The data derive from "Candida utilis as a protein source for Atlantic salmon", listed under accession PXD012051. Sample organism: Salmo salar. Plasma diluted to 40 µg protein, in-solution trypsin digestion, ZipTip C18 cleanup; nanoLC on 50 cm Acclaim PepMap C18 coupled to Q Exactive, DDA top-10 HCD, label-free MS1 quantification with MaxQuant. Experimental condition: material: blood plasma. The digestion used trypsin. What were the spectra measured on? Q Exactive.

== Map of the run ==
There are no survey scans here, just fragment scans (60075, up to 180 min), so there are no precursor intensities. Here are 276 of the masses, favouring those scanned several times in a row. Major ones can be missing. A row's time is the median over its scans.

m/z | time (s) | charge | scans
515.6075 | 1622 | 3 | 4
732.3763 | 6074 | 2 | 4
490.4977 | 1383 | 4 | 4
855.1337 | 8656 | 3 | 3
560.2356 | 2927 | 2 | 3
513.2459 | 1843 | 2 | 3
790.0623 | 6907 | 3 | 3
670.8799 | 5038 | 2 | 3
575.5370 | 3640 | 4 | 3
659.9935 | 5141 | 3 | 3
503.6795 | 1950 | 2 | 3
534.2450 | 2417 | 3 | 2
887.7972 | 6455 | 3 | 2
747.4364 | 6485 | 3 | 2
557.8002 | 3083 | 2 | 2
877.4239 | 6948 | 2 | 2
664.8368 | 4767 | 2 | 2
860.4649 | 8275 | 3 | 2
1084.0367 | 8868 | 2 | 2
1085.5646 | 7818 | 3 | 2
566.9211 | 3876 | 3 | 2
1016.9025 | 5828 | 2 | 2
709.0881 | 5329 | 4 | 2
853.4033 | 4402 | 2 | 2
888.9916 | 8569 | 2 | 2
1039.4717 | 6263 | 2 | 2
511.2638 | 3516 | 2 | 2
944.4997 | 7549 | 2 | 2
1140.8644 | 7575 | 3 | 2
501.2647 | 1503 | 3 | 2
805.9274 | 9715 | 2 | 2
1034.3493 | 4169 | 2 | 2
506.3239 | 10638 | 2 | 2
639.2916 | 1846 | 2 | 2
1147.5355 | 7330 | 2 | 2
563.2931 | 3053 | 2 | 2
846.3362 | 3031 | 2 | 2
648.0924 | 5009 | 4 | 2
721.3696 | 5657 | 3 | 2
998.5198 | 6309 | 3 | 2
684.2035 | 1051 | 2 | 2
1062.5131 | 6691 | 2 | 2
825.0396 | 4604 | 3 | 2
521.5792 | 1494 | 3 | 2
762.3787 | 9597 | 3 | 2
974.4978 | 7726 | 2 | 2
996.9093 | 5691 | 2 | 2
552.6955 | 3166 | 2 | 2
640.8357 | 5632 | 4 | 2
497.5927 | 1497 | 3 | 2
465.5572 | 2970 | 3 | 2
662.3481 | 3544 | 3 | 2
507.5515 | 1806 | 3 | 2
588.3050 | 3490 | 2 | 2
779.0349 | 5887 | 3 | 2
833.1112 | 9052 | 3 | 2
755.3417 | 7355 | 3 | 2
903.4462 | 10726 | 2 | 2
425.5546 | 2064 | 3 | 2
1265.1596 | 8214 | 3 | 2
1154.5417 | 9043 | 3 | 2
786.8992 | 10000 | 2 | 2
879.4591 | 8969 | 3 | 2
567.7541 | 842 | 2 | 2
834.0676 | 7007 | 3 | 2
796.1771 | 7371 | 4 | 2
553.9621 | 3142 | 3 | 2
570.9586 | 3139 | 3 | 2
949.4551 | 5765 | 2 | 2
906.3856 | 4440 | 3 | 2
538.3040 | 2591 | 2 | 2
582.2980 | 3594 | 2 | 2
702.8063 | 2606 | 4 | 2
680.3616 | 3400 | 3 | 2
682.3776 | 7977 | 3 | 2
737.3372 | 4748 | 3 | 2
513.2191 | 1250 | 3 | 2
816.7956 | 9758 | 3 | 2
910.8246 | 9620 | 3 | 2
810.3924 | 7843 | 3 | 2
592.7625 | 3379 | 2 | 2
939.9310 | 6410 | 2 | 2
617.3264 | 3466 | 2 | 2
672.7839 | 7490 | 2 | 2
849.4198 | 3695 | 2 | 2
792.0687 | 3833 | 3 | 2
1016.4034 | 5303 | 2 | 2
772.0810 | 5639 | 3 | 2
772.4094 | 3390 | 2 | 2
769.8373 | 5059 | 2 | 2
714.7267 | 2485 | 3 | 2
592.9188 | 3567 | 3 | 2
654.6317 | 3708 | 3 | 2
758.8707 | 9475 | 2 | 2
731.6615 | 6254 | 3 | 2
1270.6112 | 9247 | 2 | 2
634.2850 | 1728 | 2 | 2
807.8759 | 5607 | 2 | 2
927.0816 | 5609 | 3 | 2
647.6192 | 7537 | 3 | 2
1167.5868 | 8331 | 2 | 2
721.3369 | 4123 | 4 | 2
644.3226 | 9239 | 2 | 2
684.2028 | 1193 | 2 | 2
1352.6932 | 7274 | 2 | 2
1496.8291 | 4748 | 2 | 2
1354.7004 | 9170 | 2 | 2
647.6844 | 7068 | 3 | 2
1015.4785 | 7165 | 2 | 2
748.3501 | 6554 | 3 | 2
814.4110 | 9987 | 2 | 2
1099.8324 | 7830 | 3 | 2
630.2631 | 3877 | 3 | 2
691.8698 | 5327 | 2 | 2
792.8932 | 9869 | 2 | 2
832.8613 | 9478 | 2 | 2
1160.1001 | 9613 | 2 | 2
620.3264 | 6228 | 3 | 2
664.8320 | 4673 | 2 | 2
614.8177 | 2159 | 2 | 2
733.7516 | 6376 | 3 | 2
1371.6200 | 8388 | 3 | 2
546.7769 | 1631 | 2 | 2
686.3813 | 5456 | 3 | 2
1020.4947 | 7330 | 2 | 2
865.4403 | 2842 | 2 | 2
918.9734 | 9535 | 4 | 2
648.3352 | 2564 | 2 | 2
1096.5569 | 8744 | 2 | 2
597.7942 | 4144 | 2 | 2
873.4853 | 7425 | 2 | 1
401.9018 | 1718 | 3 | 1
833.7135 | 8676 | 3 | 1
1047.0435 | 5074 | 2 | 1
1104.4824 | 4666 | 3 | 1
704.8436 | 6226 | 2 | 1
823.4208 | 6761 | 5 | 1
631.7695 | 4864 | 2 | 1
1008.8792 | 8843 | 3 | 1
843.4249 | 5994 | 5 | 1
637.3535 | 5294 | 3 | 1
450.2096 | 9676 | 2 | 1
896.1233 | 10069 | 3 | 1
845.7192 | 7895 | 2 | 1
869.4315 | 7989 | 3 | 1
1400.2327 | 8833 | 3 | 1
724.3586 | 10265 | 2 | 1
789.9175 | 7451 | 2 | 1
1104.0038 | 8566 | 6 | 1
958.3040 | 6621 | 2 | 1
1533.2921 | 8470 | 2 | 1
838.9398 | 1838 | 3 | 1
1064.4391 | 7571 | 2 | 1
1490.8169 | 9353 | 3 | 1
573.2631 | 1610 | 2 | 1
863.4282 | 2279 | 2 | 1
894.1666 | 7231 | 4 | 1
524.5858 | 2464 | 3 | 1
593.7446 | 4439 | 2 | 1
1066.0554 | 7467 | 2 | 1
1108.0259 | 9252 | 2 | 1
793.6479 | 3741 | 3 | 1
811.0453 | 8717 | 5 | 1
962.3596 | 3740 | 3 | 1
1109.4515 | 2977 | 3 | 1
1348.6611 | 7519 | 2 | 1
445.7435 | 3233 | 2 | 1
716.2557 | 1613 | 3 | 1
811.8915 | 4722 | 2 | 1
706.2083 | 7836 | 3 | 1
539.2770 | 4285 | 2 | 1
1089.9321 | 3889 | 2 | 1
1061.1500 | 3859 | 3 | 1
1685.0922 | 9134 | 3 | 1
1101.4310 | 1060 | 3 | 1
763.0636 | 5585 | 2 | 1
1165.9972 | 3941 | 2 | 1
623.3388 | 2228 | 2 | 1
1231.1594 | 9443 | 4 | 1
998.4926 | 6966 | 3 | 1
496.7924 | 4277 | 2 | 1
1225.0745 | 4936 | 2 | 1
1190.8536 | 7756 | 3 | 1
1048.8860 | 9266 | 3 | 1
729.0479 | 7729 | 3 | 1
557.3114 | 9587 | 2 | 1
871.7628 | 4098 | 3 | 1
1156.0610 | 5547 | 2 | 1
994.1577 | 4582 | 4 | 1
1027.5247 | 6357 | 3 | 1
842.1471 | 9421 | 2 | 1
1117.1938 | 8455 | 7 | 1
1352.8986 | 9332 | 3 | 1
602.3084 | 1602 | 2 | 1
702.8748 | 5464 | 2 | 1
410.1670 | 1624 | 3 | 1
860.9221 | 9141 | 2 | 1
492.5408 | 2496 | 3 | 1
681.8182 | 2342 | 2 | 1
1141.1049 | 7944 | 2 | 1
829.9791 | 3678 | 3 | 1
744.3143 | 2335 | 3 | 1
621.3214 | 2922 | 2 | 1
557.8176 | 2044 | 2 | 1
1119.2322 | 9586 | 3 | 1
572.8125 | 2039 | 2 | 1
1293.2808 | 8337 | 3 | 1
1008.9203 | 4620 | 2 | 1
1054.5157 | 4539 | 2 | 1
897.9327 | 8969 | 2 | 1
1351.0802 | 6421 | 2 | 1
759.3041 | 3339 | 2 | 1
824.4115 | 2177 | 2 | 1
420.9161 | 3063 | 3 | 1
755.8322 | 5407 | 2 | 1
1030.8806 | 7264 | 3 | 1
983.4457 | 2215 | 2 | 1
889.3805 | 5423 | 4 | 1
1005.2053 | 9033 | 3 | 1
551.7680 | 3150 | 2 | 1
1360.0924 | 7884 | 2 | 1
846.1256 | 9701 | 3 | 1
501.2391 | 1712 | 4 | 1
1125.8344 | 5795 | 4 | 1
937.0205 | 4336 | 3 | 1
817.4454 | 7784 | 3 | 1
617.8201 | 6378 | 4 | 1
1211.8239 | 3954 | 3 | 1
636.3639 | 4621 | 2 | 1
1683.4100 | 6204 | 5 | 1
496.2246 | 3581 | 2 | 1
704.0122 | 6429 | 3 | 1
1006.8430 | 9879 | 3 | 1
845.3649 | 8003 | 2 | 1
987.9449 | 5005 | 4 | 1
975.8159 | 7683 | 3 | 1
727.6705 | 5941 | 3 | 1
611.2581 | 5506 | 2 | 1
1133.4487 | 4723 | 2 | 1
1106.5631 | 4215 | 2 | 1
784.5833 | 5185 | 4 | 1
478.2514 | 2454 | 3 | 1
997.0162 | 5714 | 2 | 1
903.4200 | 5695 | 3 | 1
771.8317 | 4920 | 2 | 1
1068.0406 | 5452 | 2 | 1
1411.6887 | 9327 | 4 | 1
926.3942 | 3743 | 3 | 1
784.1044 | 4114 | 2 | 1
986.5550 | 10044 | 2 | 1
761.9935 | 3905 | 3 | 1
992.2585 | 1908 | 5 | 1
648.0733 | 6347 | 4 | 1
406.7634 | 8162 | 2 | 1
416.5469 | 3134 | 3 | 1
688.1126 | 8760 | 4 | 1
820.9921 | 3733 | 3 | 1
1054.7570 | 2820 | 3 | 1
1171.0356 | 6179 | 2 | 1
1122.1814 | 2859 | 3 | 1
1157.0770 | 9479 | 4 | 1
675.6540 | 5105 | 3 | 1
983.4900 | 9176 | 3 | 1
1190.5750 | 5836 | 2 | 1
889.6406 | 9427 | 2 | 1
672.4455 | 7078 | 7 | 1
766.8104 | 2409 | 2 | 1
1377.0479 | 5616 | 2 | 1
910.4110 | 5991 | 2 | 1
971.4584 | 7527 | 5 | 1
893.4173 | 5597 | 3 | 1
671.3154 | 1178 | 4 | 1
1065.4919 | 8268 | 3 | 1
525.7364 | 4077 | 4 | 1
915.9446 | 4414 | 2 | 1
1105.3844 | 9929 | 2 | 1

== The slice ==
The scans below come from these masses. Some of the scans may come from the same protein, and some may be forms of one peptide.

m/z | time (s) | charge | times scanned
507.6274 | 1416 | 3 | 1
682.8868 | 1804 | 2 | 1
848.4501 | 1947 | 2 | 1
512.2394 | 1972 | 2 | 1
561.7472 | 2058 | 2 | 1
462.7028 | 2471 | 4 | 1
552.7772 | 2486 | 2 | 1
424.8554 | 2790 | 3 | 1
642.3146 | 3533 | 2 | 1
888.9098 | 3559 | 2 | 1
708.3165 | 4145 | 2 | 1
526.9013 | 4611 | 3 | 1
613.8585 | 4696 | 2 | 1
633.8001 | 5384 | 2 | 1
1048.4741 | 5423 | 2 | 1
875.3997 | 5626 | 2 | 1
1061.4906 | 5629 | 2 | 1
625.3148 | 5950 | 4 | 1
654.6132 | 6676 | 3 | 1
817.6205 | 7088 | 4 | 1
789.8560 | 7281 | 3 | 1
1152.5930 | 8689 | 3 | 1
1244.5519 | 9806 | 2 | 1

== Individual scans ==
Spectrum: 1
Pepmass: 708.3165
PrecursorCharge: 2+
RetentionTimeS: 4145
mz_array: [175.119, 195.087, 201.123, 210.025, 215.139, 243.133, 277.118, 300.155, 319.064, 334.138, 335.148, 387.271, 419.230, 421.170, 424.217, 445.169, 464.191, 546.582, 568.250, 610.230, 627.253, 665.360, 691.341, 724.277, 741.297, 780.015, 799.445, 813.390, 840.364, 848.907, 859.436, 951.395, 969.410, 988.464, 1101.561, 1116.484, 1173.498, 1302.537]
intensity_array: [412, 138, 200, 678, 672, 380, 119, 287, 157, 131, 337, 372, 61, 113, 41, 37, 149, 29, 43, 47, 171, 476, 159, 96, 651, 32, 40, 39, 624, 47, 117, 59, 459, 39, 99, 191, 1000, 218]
Assigned peaks:
y9+: 1173.498
a2+: 215.139
y5+: 741.297
y6+: 840.364
y7+: 969.410
y1+: 175.119
b2+: 243.133
y2+: 335.148
b3+: 300.155
y10+: 1302.537
y8+: 1116.484
y4+: 627.253
y3+: 464.191
internal EGF: 334.138
internal FE: 277.118
y5-NH3+: 724.277
y7-H2O+: 951.395
y4-NH3+: 610.230
Hits:
#1 IEGFEVNYEC(cam)R (confident, 99%)

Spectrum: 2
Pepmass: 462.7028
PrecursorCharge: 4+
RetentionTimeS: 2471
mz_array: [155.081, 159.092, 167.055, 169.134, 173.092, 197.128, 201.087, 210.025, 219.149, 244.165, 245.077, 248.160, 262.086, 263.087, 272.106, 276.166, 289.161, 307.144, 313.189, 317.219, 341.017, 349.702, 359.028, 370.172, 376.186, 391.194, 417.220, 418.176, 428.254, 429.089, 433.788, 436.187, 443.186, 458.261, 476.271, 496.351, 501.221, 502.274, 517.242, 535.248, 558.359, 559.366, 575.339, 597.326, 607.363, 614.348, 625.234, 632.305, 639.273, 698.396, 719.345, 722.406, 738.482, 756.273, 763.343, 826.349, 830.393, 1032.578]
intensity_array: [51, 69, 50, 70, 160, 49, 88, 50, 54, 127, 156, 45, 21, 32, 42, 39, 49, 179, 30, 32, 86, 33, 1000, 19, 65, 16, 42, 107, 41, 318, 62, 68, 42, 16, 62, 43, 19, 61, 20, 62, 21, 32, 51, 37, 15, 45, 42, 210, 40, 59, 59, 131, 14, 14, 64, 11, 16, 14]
Assigned peaks:
y5+: 632.305
y2+: 307.144
b2+: 173.092
y3-H2O+: 418.176
Imm-W: 159.092
y3+: 436.187
y6+: 763.343
y4+: 535.248
b2-H2O+: 155.081
y4-H2O+: 517.242
Hits:
#1 ATC(cam)KN(deam)GEWHMPVEC(cam)K (probable, 90%)

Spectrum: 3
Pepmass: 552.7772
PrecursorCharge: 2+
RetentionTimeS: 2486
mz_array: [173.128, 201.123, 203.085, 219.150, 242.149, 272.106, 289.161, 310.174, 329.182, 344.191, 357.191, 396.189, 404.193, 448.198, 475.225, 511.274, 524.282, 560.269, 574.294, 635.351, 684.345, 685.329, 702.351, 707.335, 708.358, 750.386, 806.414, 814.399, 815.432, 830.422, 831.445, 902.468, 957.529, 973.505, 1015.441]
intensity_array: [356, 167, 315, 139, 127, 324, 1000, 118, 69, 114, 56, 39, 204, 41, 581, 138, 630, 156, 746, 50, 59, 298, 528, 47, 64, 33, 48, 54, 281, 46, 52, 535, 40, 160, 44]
Assigned peaks:
y3+: 289.161
y6+: 574.294
y5+: 475.225
y9+: 902.468
y7+: 702.351
internal SL-CO: 173.128
b3-H2O+: 272.106
b2+: 203.085
y7-NH3+: 685.329
y8+: 815.432
y4+: 404.193
internal SL: 201.123
y10+: 973.505
internal LQ: 242.149
internal SLQ: 329.182
b7-NH3+: 684.345
Hits:
#1 MASLQVADGGR (confident, 99%)

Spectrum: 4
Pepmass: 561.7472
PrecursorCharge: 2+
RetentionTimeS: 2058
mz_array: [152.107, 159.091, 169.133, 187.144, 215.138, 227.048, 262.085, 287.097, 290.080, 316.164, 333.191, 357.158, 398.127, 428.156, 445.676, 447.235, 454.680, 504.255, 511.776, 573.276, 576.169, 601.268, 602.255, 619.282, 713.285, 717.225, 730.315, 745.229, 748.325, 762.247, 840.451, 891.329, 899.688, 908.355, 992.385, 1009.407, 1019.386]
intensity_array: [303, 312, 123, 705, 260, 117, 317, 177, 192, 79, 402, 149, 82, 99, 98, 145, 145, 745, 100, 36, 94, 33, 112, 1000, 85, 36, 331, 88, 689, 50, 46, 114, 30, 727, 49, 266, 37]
Assigned peaks:
y5+: 619.282
y4+: 504.255
y7+: 908.355
a2+: 187.144
y6+: 748.325
y2+: 333.191
y6-H2O+: 730.315
internal TC(cam): 262.085
Imm-W: 159.091
y8+: 1009.407
b2+: 215.138
internal C(cam)E: 290.080
internal N(deam)GN: 287.097
b3-H2O+: 357.158
y3+: 447.235
y7++: 454.680
y7-NH3+: 891.329
y5-NH3+: 602.255
y7-H2O++: 445.676
y2-NH3+: 316.164
y8-NH3+: 992.385
Hits:
#1 LTC(cam)EN(deam)GNWK (confident, 98%)

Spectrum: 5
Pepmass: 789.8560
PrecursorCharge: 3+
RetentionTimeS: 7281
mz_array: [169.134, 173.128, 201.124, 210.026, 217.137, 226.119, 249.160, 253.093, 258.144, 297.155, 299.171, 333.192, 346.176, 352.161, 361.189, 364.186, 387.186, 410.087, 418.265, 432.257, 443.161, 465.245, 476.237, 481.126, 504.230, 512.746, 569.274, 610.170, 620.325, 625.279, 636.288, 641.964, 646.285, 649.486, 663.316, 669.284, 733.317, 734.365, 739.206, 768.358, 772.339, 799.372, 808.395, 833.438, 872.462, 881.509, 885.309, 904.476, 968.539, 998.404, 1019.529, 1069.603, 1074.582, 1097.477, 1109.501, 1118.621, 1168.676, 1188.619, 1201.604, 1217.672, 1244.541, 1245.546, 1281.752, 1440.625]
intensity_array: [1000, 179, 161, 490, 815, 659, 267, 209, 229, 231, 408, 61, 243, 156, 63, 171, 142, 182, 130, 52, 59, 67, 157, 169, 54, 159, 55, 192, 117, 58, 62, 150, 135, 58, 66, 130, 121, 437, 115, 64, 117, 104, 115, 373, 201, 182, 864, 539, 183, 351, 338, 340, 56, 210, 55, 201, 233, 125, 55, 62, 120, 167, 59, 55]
Assigned peaks: none made
Hits: unassigned
Some peaks fit a peptide that may have been co-isolated: IYSLLTASLDVNGLAVNSDATVK, 3+, precursor 788.76. Ions: b3+ 364.186, y4+ 418.265, y6+ 620.325, y7+ 734.365, y8+ 833.438, y9+ 904.476, y11+ 1074.582, y12+ 1188.619

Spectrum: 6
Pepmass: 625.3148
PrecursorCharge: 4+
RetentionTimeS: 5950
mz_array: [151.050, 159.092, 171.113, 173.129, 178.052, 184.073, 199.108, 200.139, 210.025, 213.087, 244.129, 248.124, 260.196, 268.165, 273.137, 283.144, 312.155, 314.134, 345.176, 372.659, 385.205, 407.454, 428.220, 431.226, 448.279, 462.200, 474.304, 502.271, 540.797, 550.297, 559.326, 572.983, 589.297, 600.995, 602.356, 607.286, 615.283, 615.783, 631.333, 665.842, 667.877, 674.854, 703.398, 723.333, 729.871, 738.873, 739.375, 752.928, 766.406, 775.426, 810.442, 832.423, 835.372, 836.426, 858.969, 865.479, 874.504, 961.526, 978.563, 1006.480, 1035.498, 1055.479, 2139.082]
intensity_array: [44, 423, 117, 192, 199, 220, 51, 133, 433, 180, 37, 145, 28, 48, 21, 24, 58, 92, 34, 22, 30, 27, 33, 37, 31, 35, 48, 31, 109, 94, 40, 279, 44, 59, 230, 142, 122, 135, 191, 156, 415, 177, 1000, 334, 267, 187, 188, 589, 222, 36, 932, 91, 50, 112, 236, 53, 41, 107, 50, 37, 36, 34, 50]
Assigned peaks:
Imm-W: 159.092
y6+: 723.333
b13-H2O++: 729.871
b11++: 631.333
y18+++: 739.375
b13++: 738.873
b12++: 674.854
b12-H2O++: 665.842
y2+: 248.124
y7+: 836.426
b10-H2O++: 540.797
b9+: 961.526
internal PGL: 268.165
b8+: 874.504
b5+: 559.326
internal PGLY: 431.226
y4-H2O+: 462.200
internal DKT: 345.176
Hits:
#1 KPGLYTTISHYSQWIDKTMTQ (confident, 99%)

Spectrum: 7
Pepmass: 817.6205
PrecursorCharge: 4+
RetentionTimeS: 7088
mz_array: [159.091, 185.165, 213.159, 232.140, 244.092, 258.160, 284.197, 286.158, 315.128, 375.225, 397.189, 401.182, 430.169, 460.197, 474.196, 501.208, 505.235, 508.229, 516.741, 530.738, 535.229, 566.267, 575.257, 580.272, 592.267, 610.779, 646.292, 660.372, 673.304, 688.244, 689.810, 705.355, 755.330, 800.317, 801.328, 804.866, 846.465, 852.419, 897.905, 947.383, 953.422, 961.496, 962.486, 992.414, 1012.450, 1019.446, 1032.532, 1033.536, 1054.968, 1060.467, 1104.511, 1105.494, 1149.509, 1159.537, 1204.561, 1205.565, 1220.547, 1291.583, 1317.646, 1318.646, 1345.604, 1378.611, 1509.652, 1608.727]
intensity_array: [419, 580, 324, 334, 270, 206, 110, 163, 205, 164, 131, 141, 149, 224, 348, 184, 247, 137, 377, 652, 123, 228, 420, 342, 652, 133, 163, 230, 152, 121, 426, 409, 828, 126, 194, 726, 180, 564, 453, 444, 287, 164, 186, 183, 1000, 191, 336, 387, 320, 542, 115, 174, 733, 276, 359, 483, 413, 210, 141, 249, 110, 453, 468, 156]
Assigned peaks:
y9+: 1012.450
y14++: 755.330
y10+: 1149.509
y15++: 804.866
b9++: 530.738
y6+: 592.267
internal LV-CO: 185.165
y8+: 852.419
b9+: 1060.467
y14+: 1509.652
y13+: 1378.611
y16++: 897.905
b8+: 947.383
y13++: 689.810
y10++: 575.257
Imm-W: 159.091
y11+: 1220.547
y7+: 705.355
b8++: 474.196
b10++: 580.272
y2+: 232.140
internal LV: 213.159
y19++: 1054.968
y17-NH3++: 953.422
b10+: 1159.537
internal DQ: 244.092
y5+: 505.235
y12+: 1291.583
internal ADQ: 315.128
y18++: 1019.446
internal ADQW: 501.208
y12++: 646.292
y15+: 1608.727
b12++: 673.304
internal DQW: 430.169
b4-H2O+: 508.229
y11++: 610.779
b7+: 800.317
b12+: 1345.604
internal LVA: 284.197
Hits:
#1 MKHEC(cam)GGFLVADQWVMSAAHC(cam)FLSGSEGR (confident, 99%)

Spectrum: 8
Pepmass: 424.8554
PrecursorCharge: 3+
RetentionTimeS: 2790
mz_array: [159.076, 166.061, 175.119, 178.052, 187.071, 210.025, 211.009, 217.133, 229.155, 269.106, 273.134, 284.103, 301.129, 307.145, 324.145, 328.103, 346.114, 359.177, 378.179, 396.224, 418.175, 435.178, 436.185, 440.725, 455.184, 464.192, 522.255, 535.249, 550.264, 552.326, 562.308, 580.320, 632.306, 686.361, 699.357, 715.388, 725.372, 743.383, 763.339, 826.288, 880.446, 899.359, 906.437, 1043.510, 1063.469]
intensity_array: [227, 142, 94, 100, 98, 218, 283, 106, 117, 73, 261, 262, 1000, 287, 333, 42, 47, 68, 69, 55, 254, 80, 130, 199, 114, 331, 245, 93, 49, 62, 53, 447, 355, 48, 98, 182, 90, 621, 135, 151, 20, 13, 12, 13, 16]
Against scan 2, the neutral mass is about 575.24 Da lighter. Shared peaks include scan 2's y2+, y3+, y4+, y5+ and y6+.
Assigned peaks:
y5+: 632.306
y2+: 307.145
y3-H2O+: 418.175
a2+: 159.076
y6+: 763.339
y3+: 436.185
internal WHM: 455.184
b2+: 187.071
y4+: 535.249
Hits:
#1 GEWHMPVEC(cam)K (confident, 99%)

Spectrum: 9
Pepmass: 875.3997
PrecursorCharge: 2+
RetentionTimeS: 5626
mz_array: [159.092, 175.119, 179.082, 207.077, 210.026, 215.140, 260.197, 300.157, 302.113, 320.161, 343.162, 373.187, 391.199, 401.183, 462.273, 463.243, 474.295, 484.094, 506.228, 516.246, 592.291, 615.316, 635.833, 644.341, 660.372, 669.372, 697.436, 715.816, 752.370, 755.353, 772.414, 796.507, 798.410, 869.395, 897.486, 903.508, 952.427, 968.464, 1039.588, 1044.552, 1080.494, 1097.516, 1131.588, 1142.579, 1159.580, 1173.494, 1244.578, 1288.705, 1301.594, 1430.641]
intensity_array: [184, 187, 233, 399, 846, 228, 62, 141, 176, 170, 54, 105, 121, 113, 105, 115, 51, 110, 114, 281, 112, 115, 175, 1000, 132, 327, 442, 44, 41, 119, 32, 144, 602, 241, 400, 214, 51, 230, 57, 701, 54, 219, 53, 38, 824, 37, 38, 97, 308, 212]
Assigned peaks:
b1+: 207.077
y10+: 1301.594
y6+: 869.395
a1+: 179.082
y7+: 968.464
y8+: 1097.516
y11+: 1430.641
b2+: 320.161
internal IEG: 300.157
y5+: 755.353
y3+: 463.243
b4+: 506.228
y4+: 592.291
internal EVN: 343.162
y8-NH3+: 1080.494
y11++: 715.816
y9+: 1244.578
Hits:
#1 (carb)-YIEGFEVNYEC(cam)RK (probable, 85%)

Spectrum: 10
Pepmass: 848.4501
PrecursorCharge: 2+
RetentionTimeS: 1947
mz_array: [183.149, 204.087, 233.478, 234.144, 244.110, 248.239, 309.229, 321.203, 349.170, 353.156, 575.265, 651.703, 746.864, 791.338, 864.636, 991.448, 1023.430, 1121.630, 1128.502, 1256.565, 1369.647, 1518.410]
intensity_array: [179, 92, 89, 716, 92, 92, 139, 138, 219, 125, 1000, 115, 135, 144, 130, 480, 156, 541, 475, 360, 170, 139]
Assigned peaks:
y5+: 575.265
y2+: 234.144
b11+: 1121.630
y9+: 991.448
y10+: 1128.502
y12+: 1256.565
y3+: 349.170
y13+: 1369.647
y7+: 791.338
b3-H2O+: 309.229
internal GAHS: 353.156
Hits:
#1 KVVLGAHSLSEPEDSK (confident, 99%)

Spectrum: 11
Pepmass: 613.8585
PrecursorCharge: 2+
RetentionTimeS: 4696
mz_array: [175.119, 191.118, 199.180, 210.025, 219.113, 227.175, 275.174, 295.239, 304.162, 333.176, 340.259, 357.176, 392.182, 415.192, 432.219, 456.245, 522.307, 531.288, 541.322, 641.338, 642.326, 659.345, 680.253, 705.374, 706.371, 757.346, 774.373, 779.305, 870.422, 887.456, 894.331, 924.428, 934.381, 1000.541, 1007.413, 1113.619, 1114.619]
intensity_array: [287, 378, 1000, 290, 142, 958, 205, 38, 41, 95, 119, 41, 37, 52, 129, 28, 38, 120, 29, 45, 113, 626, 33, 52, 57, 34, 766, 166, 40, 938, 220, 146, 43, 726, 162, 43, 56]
Assigned peaks:
a2+: 199.180
b2+: 227.175
y7+: 887.456
y6+: 774.373
y8+: 1000.541
y5+: 659.345
y1+: 175.119
y3+: 432.219
y4+: 531.288
b3+: 340.259
y9+ iso1: 1114.619
y3-NH3+: 415.192
y5-H2O+: 641.338
y9+: 1113.619
internal LDQ: 357.176
y2+: 304.162
y7-NH3+: 870.422
y6-NH3+: 757.346
internal LDQV: 456.245
Hits:
#1 ILILDQVQER (confident, 99%)

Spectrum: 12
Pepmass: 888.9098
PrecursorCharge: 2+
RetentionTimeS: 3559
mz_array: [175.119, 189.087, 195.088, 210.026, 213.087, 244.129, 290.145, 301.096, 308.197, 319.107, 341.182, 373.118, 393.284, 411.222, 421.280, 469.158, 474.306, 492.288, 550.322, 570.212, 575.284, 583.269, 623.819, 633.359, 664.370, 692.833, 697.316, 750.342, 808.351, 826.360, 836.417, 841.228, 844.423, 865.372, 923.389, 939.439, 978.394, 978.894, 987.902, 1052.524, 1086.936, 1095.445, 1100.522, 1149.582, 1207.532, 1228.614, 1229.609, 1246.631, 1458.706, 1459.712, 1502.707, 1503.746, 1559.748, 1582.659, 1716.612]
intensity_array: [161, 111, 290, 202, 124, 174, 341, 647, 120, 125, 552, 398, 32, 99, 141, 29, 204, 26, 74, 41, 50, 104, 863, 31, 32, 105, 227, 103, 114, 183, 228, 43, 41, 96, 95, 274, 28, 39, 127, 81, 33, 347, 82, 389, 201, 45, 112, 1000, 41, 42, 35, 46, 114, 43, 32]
Assigned peaks:
y11+: 1246.631
y11++: 623.819
b3-H2O+: 301.096
internal C(cam)PD: 373.118
y10+: 1149.582
y8+: 939.439
y6+: 697.316
y7+: 826.360
internal PPII: 421.280
b3+: 319.107
internal PD: 213.087
internal PPI: 308.197
y7-H2O+: 808.351
y11-NH3+: 1229.609
y5+: 583.269
y3+: 411.222
y9+: 1052.524
internal PPIIE: 550.322
y10++: 575.284
y11-H2O+: 1228.614
y13+ iso1: 1459.712
y13+: 1458.706
internal PPIIEN: 664.370
internal PDPPII: 633.359
Hits:
#1 ASC(cam)PDPPIIENGDYTK (confident, 99%)

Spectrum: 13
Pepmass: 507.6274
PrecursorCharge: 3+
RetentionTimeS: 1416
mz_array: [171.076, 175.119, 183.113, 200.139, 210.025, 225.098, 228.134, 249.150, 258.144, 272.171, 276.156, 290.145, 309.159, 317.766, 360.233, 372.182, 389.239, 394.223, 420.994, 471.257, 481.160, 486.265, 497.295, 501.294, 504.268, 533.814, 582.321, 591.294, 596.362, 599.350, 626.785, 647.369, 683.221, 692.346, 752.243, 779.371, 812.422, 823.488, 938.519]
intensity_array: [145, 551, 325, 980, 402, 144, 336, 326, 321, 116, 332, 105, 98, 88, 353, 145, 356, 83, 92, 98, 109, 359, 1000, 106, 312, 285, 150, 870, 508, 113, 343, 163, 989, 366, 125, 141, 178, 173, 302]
Assigned peaks:
y4+: 497.295
a2+: 200.139
y1+: 175.119
y5+: 596.362
y3+: 360.233
b2+: 228.134
y4++: 249.150
y8+: 938.519
y9++: 533.814
b7+: 812.422
y7+: 823.488
y11++: 647.369
y10-NH3++: 582.321
internal LNKD: 471.257
y10+++: 394.223
Hits:
#1 NLLNKDNIVHGKR (confident, 99%)

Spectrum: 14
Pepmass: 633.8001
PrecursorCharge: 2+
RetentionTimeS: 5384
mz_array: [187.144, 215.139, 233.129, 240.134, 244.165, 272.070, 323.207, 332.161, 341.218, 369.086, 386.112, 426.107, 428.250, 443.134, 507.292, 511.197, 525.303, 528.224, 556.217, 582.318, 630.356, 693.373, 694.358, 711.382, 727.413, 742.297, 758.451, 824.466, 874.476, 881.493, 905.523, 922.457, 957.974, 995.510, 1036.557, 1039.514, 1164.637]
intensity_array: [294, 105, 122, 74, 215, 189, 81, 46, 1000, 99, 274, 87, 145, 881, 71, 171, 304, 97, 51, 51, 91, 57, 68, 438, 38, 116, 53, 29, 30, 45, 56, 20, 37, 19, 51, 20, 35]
Assigned peaks:
y3+: 341.218
b4+: 443.134
y6+: 711.382
y5+: 525.303
b3+: 386.112
y2+: 244.165
b2+: 272.070
y4+: 428.250
b6+: 742.297
b3-NH3+: 369.086
a5+: 528.224
b4-NH3+: 426.107
y3-H2O+: 323.207
y5-H2O+: 507.292
y6-NH3+: 694.358
y6-H2O+: 693.373
b5+: 556.217
y8+: 881.493
y7+: 824.466
Hits:
#1 C(cam)Q(-nh3)NGIWPSPPK (possible, 50%)
#2 C(cam)QN(-nh3)GIWPSPPK (unlikely, 20%)

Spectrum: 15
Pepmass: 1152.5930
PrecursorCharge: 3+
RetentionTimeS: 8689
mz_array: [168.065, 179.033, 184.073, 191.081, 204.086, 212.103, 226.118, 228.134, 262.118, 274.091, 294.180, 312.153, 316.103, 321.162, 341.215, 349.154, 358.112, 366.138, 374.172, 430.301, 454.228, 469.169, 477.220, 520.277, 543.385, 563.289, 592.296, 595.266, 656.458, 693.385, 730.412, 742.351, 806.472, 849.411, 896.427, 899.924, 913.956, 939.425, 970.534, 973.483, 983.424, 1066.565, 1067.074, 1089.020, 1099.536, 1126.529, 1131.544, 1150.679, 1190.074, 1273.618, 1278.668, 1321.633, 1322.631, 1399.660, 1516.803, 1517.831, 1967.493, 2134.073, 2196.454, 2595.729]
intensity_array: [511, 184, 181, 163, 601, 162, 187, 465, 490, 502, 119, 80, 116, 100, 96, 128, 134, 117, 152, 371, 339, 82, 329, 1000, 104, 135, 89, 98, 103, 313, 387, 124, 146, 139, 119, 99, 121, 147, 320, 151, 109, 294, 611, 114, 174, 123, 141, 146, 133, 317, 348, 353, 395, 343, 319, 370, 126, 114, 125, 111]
Assigned peaks: none made
Hits: none found

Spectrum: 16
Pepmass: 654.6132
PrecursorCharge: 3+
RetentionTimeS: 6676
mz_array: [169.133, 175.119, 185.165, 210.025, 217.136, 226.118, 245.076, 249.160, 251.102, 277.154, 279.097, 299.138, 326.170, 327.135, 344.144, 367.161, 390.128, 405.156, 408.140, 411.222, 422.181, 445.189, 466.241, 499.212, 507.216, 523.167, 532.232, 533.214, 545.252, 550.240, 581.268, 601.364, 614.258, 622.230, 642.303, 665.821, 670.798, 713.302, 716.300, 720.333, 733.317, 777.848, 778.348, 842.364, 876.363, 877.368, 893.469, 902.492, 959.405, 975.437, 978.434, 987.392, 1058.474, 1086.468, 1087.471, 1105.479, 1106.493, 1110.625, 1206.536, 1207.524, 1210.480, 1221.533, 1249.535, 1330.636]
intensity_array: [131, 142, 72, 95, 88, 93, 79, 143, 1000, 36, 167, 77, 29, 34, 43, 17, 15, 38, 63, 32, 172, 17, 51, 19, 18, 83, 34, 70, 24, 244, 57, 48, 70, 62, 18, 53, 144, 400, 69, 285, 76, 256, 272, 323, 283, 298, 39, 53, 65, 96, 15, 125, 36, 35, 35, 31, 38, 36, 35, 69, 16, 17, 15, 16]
Assigned peaks:
a2+: 251.102
y5+: 713.302
y13++: 842.364
y6+ iso1: 877.368
y11++: 720.333
y6+: 876.363
y12++ iso1: 778.348
y12++: 777.848
y4+: 550.240
y3+: 422.181
b2+: 279.097
y10++: 670.798
y1+: 175.119
b8+: 987.392
y7+: 975.437
b4+: 523.167
internal ED: 245.076
internal YY-CO: 299.138
y4-NH3+: 533.214
y9++: 614.258
b3+: 408.140
b5+: 622.230
internal EDV: 344.144
y3-NH3+: 405.156
b9+ iso1: 1087.471
b9+: 1086.468
internal YY: 327.135
y4-H2O+: 532.232
a10+: 1221.533
y9-NH3+: 1210.480
b10+: 1249.535
b3-H2O+: 390.128
Hits:
#1 DYEDVITEVYYQC(cam)SR and a sodium ion in place of a proton (+21.982 Da), position not fixed by the fragments (probable, 90%)

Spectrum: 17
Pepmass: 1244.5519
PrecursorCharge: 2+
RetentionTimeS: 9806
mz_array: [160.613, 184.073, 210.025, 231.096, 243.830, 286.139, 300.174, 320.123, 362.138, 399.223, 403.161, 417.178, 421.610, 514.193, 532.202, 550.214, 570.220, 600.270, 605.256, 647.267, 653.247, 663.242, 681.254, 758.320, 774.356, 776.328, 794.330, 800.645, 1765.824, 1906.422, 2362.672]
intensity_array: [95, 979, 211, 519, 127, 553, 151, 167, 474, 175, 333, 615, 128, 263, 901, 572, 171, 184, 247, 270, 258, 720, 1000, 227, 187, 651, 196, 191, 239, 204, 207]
Assigned peaks: none made
Hits: unknown

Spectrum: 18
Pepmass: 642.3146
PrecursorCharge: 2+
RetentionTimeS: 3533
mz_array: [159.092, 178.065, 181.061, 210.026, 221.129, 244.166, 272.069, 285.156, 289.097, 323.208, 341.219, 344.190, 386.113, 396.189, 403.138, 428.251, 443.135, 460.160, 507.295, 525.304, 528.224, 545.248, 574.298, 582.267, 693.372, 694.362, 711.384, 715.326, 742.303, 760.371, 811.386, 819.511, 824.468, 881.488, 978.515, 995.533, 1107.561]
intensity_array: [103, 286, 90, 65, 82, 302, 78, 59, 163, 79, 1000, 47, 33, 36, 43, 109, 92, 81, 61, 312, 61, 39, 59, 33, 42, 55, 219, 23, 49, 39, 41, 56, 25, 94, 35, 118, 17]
Assigned peaks:
y3+: 341.219
y5+: 525.304
y2+: 244.166
y6+: 711.384
b2+: 289.097
y9+: 995.533
y4+: 428.251
Imm-W: 159.092
y8+: 881.488
b4-NH3+: 443.135
b4+: 460.160
y3-H2O+: 323.208
b2-NH3+: 272.069
y5-H2O+: 507.295
internal NGI: 285.156
y6-NH3+: 694.362
b6-NH3+: 742.303
b3+: 403.138
y6-H2O+: 693.372
b3-NH3+: 386.113
y7+: 824.468
Hits:
#1 C(cam)QNGIWPSPPK (confident, 99%)

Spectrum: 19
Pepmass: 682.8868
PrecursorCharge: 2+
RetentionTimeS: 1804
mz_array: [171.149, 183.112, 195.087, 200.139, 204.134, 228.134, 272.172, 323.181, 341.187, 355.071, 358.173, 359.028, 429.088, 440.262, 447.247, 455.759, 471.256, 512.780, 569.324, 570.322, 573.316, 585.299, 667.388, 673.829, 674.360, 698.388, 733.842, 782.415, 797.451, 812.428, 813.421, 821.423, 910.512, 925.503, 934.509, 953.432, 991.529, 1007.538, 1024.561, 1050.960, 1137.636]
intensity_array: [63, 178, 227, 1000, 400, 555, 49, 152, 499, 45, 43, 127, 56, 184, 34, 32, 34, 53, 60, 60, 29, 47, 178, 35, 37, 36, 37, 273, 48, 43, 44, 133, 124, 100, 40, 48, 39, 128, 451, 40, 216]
Against scan 13, this peptide measures about 156.10 Da lighter. Shared peaks include that scan's b2+ and b7+. Moved by the same mass: that scan's y3+ to 204.134 (y2+ here), y4+ to 341.187 (y3+ here), y5+ to 440.262 (y4+ here), y7+ to 667.388 (y6+ here), y8+ to 782.415 (y7+ here).
Assigned peaks:
a2+: 200.139
b2+: 228.134
y3+: 341.187
y2+: 204.134
y7+: 782.415
internal HG: 195.087
y10+: 1137.636
y4+: 440.262
y6+: 667.388
y3-H2O+: 323.181
b9-NH3+: 1007.538
y8+: 910.512
b8+: 925.503
y10++: 569.324
y9++: 512.780
b7+: 812.428
internal NKD: 358.173
b6+: 698.388
internal LNKD: 471.256
y8-NH3++: 447.247
y8++: 455.759
Hits:
#1 NLLNKDNIVHGK (confident, 99%)

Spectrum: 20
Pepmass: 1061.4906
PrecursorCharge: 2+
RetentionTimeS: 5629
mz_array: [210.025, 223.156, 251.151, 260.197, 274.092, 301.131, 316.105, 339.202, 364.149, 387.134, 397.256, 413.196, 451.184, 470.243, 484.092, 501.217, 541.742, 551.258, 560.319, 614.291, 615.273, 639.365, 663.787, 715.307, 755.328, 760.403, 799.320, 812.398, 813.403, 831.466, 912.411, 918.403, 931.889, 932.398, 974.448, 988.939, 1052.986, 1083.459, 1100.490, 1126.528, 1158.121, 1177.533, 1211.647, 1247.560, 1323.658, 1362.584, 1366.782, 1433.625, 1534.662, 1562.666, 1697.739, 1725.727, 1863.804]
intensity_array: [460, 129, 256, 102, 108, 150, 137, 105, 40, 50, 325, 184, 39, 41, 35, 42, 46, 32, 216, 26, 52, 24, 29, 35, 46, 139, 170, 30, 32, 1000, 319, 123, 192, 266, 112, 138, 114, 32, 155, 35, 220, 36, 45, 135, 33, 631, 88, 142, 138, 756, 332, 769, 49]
Assigned peaks:
b14+: 1725.727
b13+: 1562.666
b11+: 1362.584
a14+: 1697.739
y3+: 397.256
b7+: 912.411
b15++ iso1: 932.398
internal HL: 251.151
y4+: 560.319
b15++: 931.889
b3+: 413.196
b6+: 799.320
b9+: 1100.490
internal YH: 301.131
b12+: 1433.625
y6+: 760.403
a13+: 1534.662
b10+: 1247.560
internal HL-CO: 223.156
precursor-NH3++: 1052.986
y2+: 260.197
b10-H2O++: 615.273
internal PC(cam)E: 387.134
b9-H2O++: 541.742
internal TFD: 364.149
internal STFD: 451.184
y11+: 1323.658
b9-NH3+: 1083.459
Hits:
#1 C(pyrocam)LRPC(cam)EISTFDAEYHLK (likely, 70%)

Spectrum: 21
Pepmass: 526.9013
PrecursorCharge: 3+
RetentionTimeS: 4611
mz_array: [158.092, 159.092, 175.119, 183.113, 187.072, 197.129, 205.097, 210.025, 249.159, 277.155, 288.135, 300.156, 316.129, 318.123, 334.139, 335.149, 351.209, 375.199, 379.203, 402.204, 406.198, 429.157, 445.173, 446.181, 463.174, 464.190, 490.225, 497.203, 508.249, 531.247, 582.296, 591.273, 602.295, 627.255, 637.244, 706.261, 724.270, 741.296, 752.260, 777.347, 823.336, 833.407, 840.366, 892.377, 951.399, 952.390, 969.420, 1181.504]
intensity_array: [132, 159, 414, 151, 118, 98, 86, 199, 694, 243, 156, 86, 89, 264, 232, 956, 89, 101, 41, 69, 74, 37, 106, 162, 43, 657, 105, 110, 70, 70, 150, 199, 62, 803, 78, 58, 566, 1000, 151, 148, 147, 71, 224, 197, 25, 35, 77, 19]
Relative to scan 1, this peptide measures about 163.06 Da heavier. Recurring here: scan 1's y1+, y2+, y3+, y4+, y5+, y6+ and y7+. Moved by the same mass: that scan's b2+ to 406.198 (b3+ here).
Assigned peaks:
y5+: 741.296
y2+: 335.149
y4+: 627.255
a2+: 249.159
y3+: 464.190
y5-NH3+: 724.270
y1+: 175.119
y2-NH3+: 318.123
b2+: 277.155
internal EGF: 334.139
y6+: 840.366
y3-H2O+: 446.181
y6-NH3+: 823.336
y1-NH3+: 158.092
internal EG: 187.072
internal EGF-H2O: 316.129
internal IEG: 300.156
internal GF: 205.097
y7+: 969.420
b3+: 406.198
y7-NH3+: 952.390
y7-H2O+: 951.399
Hits:
#1 YIEGFEVNYEC(cam)R (confident, 99%)

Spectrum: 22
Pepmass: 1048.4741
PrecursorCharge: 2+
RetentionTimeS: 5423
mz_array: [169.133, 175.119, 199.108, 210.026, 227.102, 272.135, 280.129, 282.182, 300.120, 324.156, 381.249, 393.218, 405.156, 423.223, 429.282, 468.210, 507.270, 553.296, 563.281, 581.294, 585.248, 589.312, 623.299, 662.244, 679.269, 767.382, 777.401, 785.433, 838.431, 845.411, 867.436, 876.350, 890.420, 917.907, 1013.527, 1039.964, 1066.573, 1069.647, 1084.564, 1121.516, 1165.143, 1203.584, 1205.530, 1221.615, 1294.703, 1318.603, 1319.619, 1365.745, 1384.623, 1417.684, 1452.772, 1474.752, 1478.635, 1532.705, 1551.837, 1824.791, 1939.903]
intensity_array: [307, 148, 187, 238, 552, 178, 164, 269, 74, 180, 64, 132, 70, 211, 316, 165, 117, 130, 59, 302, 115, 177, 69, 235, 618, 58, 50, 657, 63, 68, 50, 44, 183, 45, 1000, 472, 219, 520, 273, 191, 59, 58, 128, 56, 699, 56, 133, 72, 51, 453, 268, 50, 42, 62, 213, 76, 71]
Relative to scan 16, the neutral mass is about 134.12 Da heavier. The peaks in common include scan 16's y1+ and y6+. Shifted by that mass: scan 16's b8+ to 1121.516 (b9+ here).
Assigned peaks:
b5+: 679.269
precursor-NH3++: 1039.964
y11+: 1417.684
b5-NH3+: 662.244
b9+: 1121.516
b2+: 272.135
y1+: 175.119
y9+: 1205.530
y14+: 1824.791
y3-NH3+: 405.156
y12+: 1532.705
y10+: 1318.603
b14++: 917.907
y6+: 876.350
Hits:
#1 RDYEDVITEVYYQC(cam)SR (confident, 99%)

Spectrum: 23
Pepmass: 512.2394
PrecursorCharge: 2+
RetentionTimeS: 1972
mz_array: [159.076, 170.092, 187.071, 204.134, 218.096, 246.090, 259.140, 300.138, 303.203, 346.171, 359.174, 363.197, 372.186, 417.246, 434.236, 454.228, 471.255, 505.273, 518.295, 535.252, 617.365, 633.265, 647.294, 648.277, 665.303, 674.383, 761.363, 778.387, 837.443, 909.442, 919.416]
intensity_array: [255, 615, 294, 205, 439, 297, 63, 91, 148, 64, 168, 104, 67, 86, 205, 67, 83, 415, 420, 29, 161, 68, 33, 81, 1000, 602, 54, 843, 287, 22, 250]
Assigned peaks:
y6+: 665.303
y7+: 778.387
a2+: 218.096
y5+: 505.273
b2+: 246.090
internal AS: 159.076
y4+: 434.236
b3+: 359.174
y3+: 363.197
y6-NH3+: 648.277
y3-NH3+: 346.171
y2-NH3+: 259.140
y7-NH3+: 761.363
y6-H2O+: 647.294
Hits:
#1 NMLC(cam)AASTR (confident, 99%)
Apparently also in the isolation window: GEYGVTNVGK, 2+, precursor 512.26. Ions: b2+ 187.071, y2+ 204.134, y3+ 303.203, y4+ 417.246, y5+ 518.295, y6+ 617.365, y7+ 674.383, y8+ 837.443

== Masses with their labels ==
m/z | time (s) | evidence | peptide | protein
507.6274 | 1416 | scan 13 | NLLNKDNIVHGKR | Complement factor H (A0ABM3CBC1)
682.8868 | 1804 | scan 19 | NLLNKDNIVHGK | Complement factor H (A0ABM3CBC1)
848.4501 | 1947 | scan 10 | KVVLGAHSLSEPEDSK | trypsin (M4V2E4)
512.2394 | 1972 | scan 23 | NMLC(cam)AASTR | trypsin (M4V2E4)
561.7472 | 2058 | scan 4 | LTC(cam)EN(deam)GNWK | Complement factor H (A0ABM3CBC1)
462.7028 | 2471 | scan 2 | ATC(cam)KN(deam)GEWHMPVEC(cam)K | Complement factor H (A0ABM3CBC1)
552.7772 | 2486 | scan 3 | MASLQVADGGR | trypsin (M4V2E4)
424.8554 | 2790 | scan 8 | GEWHMPVEC(cam)K | Complement factor H (A0ABM3CBC1)
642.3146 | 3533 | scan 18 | C(cam)QNGIWPSPPK | Complement factor H (A0ABM3CBC1)
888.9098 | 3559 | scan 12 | ASC(cam)PDPPIIENGDYTK | Complement factor H (A0ABM3CBC1)
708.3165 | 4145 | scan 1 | IEGFEVNYEC(cam)R | Complement factor H (A0ABM3CBC1)
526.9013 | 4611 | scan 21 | YIEGFEVNYEC(cam)R | Complement factor H (A0ABM3CBC1)
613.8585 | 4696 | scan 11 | ILILDQVQER | Complement factor H (A0ABM3CBC1)
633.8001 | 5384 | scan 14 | C(cam)Q(-nh3)NGIWPSPPK (uncertain) | Complement factor H (A0ABM3CBC1), if the peptide is right
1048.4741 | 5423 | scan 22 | RDYEDVITEVYYQC(cam)SR | Complement factor H (A0ABM3CBC1)
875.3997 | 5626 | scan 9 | (carb)-YIEGFEVNYEC(cam)RK | Complement factor H (A0ABM3CBC1)
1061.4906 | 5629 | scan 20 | C(pyrocam)LRPC(cam)EISTFDAEYHLK (uncertain) | Complement factor H (A0ABM3CBC1), if the peptide is right
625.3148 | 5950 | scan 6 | KPGLYTTISHYSQWIDKTMTQ | trypsin (M4V2E4)
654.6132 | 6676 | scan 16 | DYEDVITEVYYQC(cam)SR with a sodium ion in place of a proton (+21.982 Da) (unlocalised) | Complement factor H (A0ABM3CBC1)
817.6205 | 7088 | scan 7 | MKHEC(cam)GGFLVADQWVMSAAHC(cam)FLSGSEGR | trypsin (M4V2E4)
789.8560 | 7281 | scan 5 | no label | -
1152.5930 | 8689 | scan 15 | no label | -
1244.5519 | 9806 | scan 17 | no label | -

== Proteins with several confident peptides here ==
- Scans 1, 2, 4, 8, 9, 11, 12, 13, 16, 18, 19, 21 and 22: 13 peptides of Complement factor H (LOC106595673, A0ABM3CBC1). These scans cover residues 599-611, 621-629, 649-658, 680-710, 713-728, 740-750 and 768-780 of its 825 residues. Scans 14 and 20 may belong here too.
- Scans 3, 6, 7, 10 and 23: 5 peptides of trypsin (LOC101448046, M4V2E4). These scans cover residues 1-56, 157-165 and 199-219 of its 219 residues.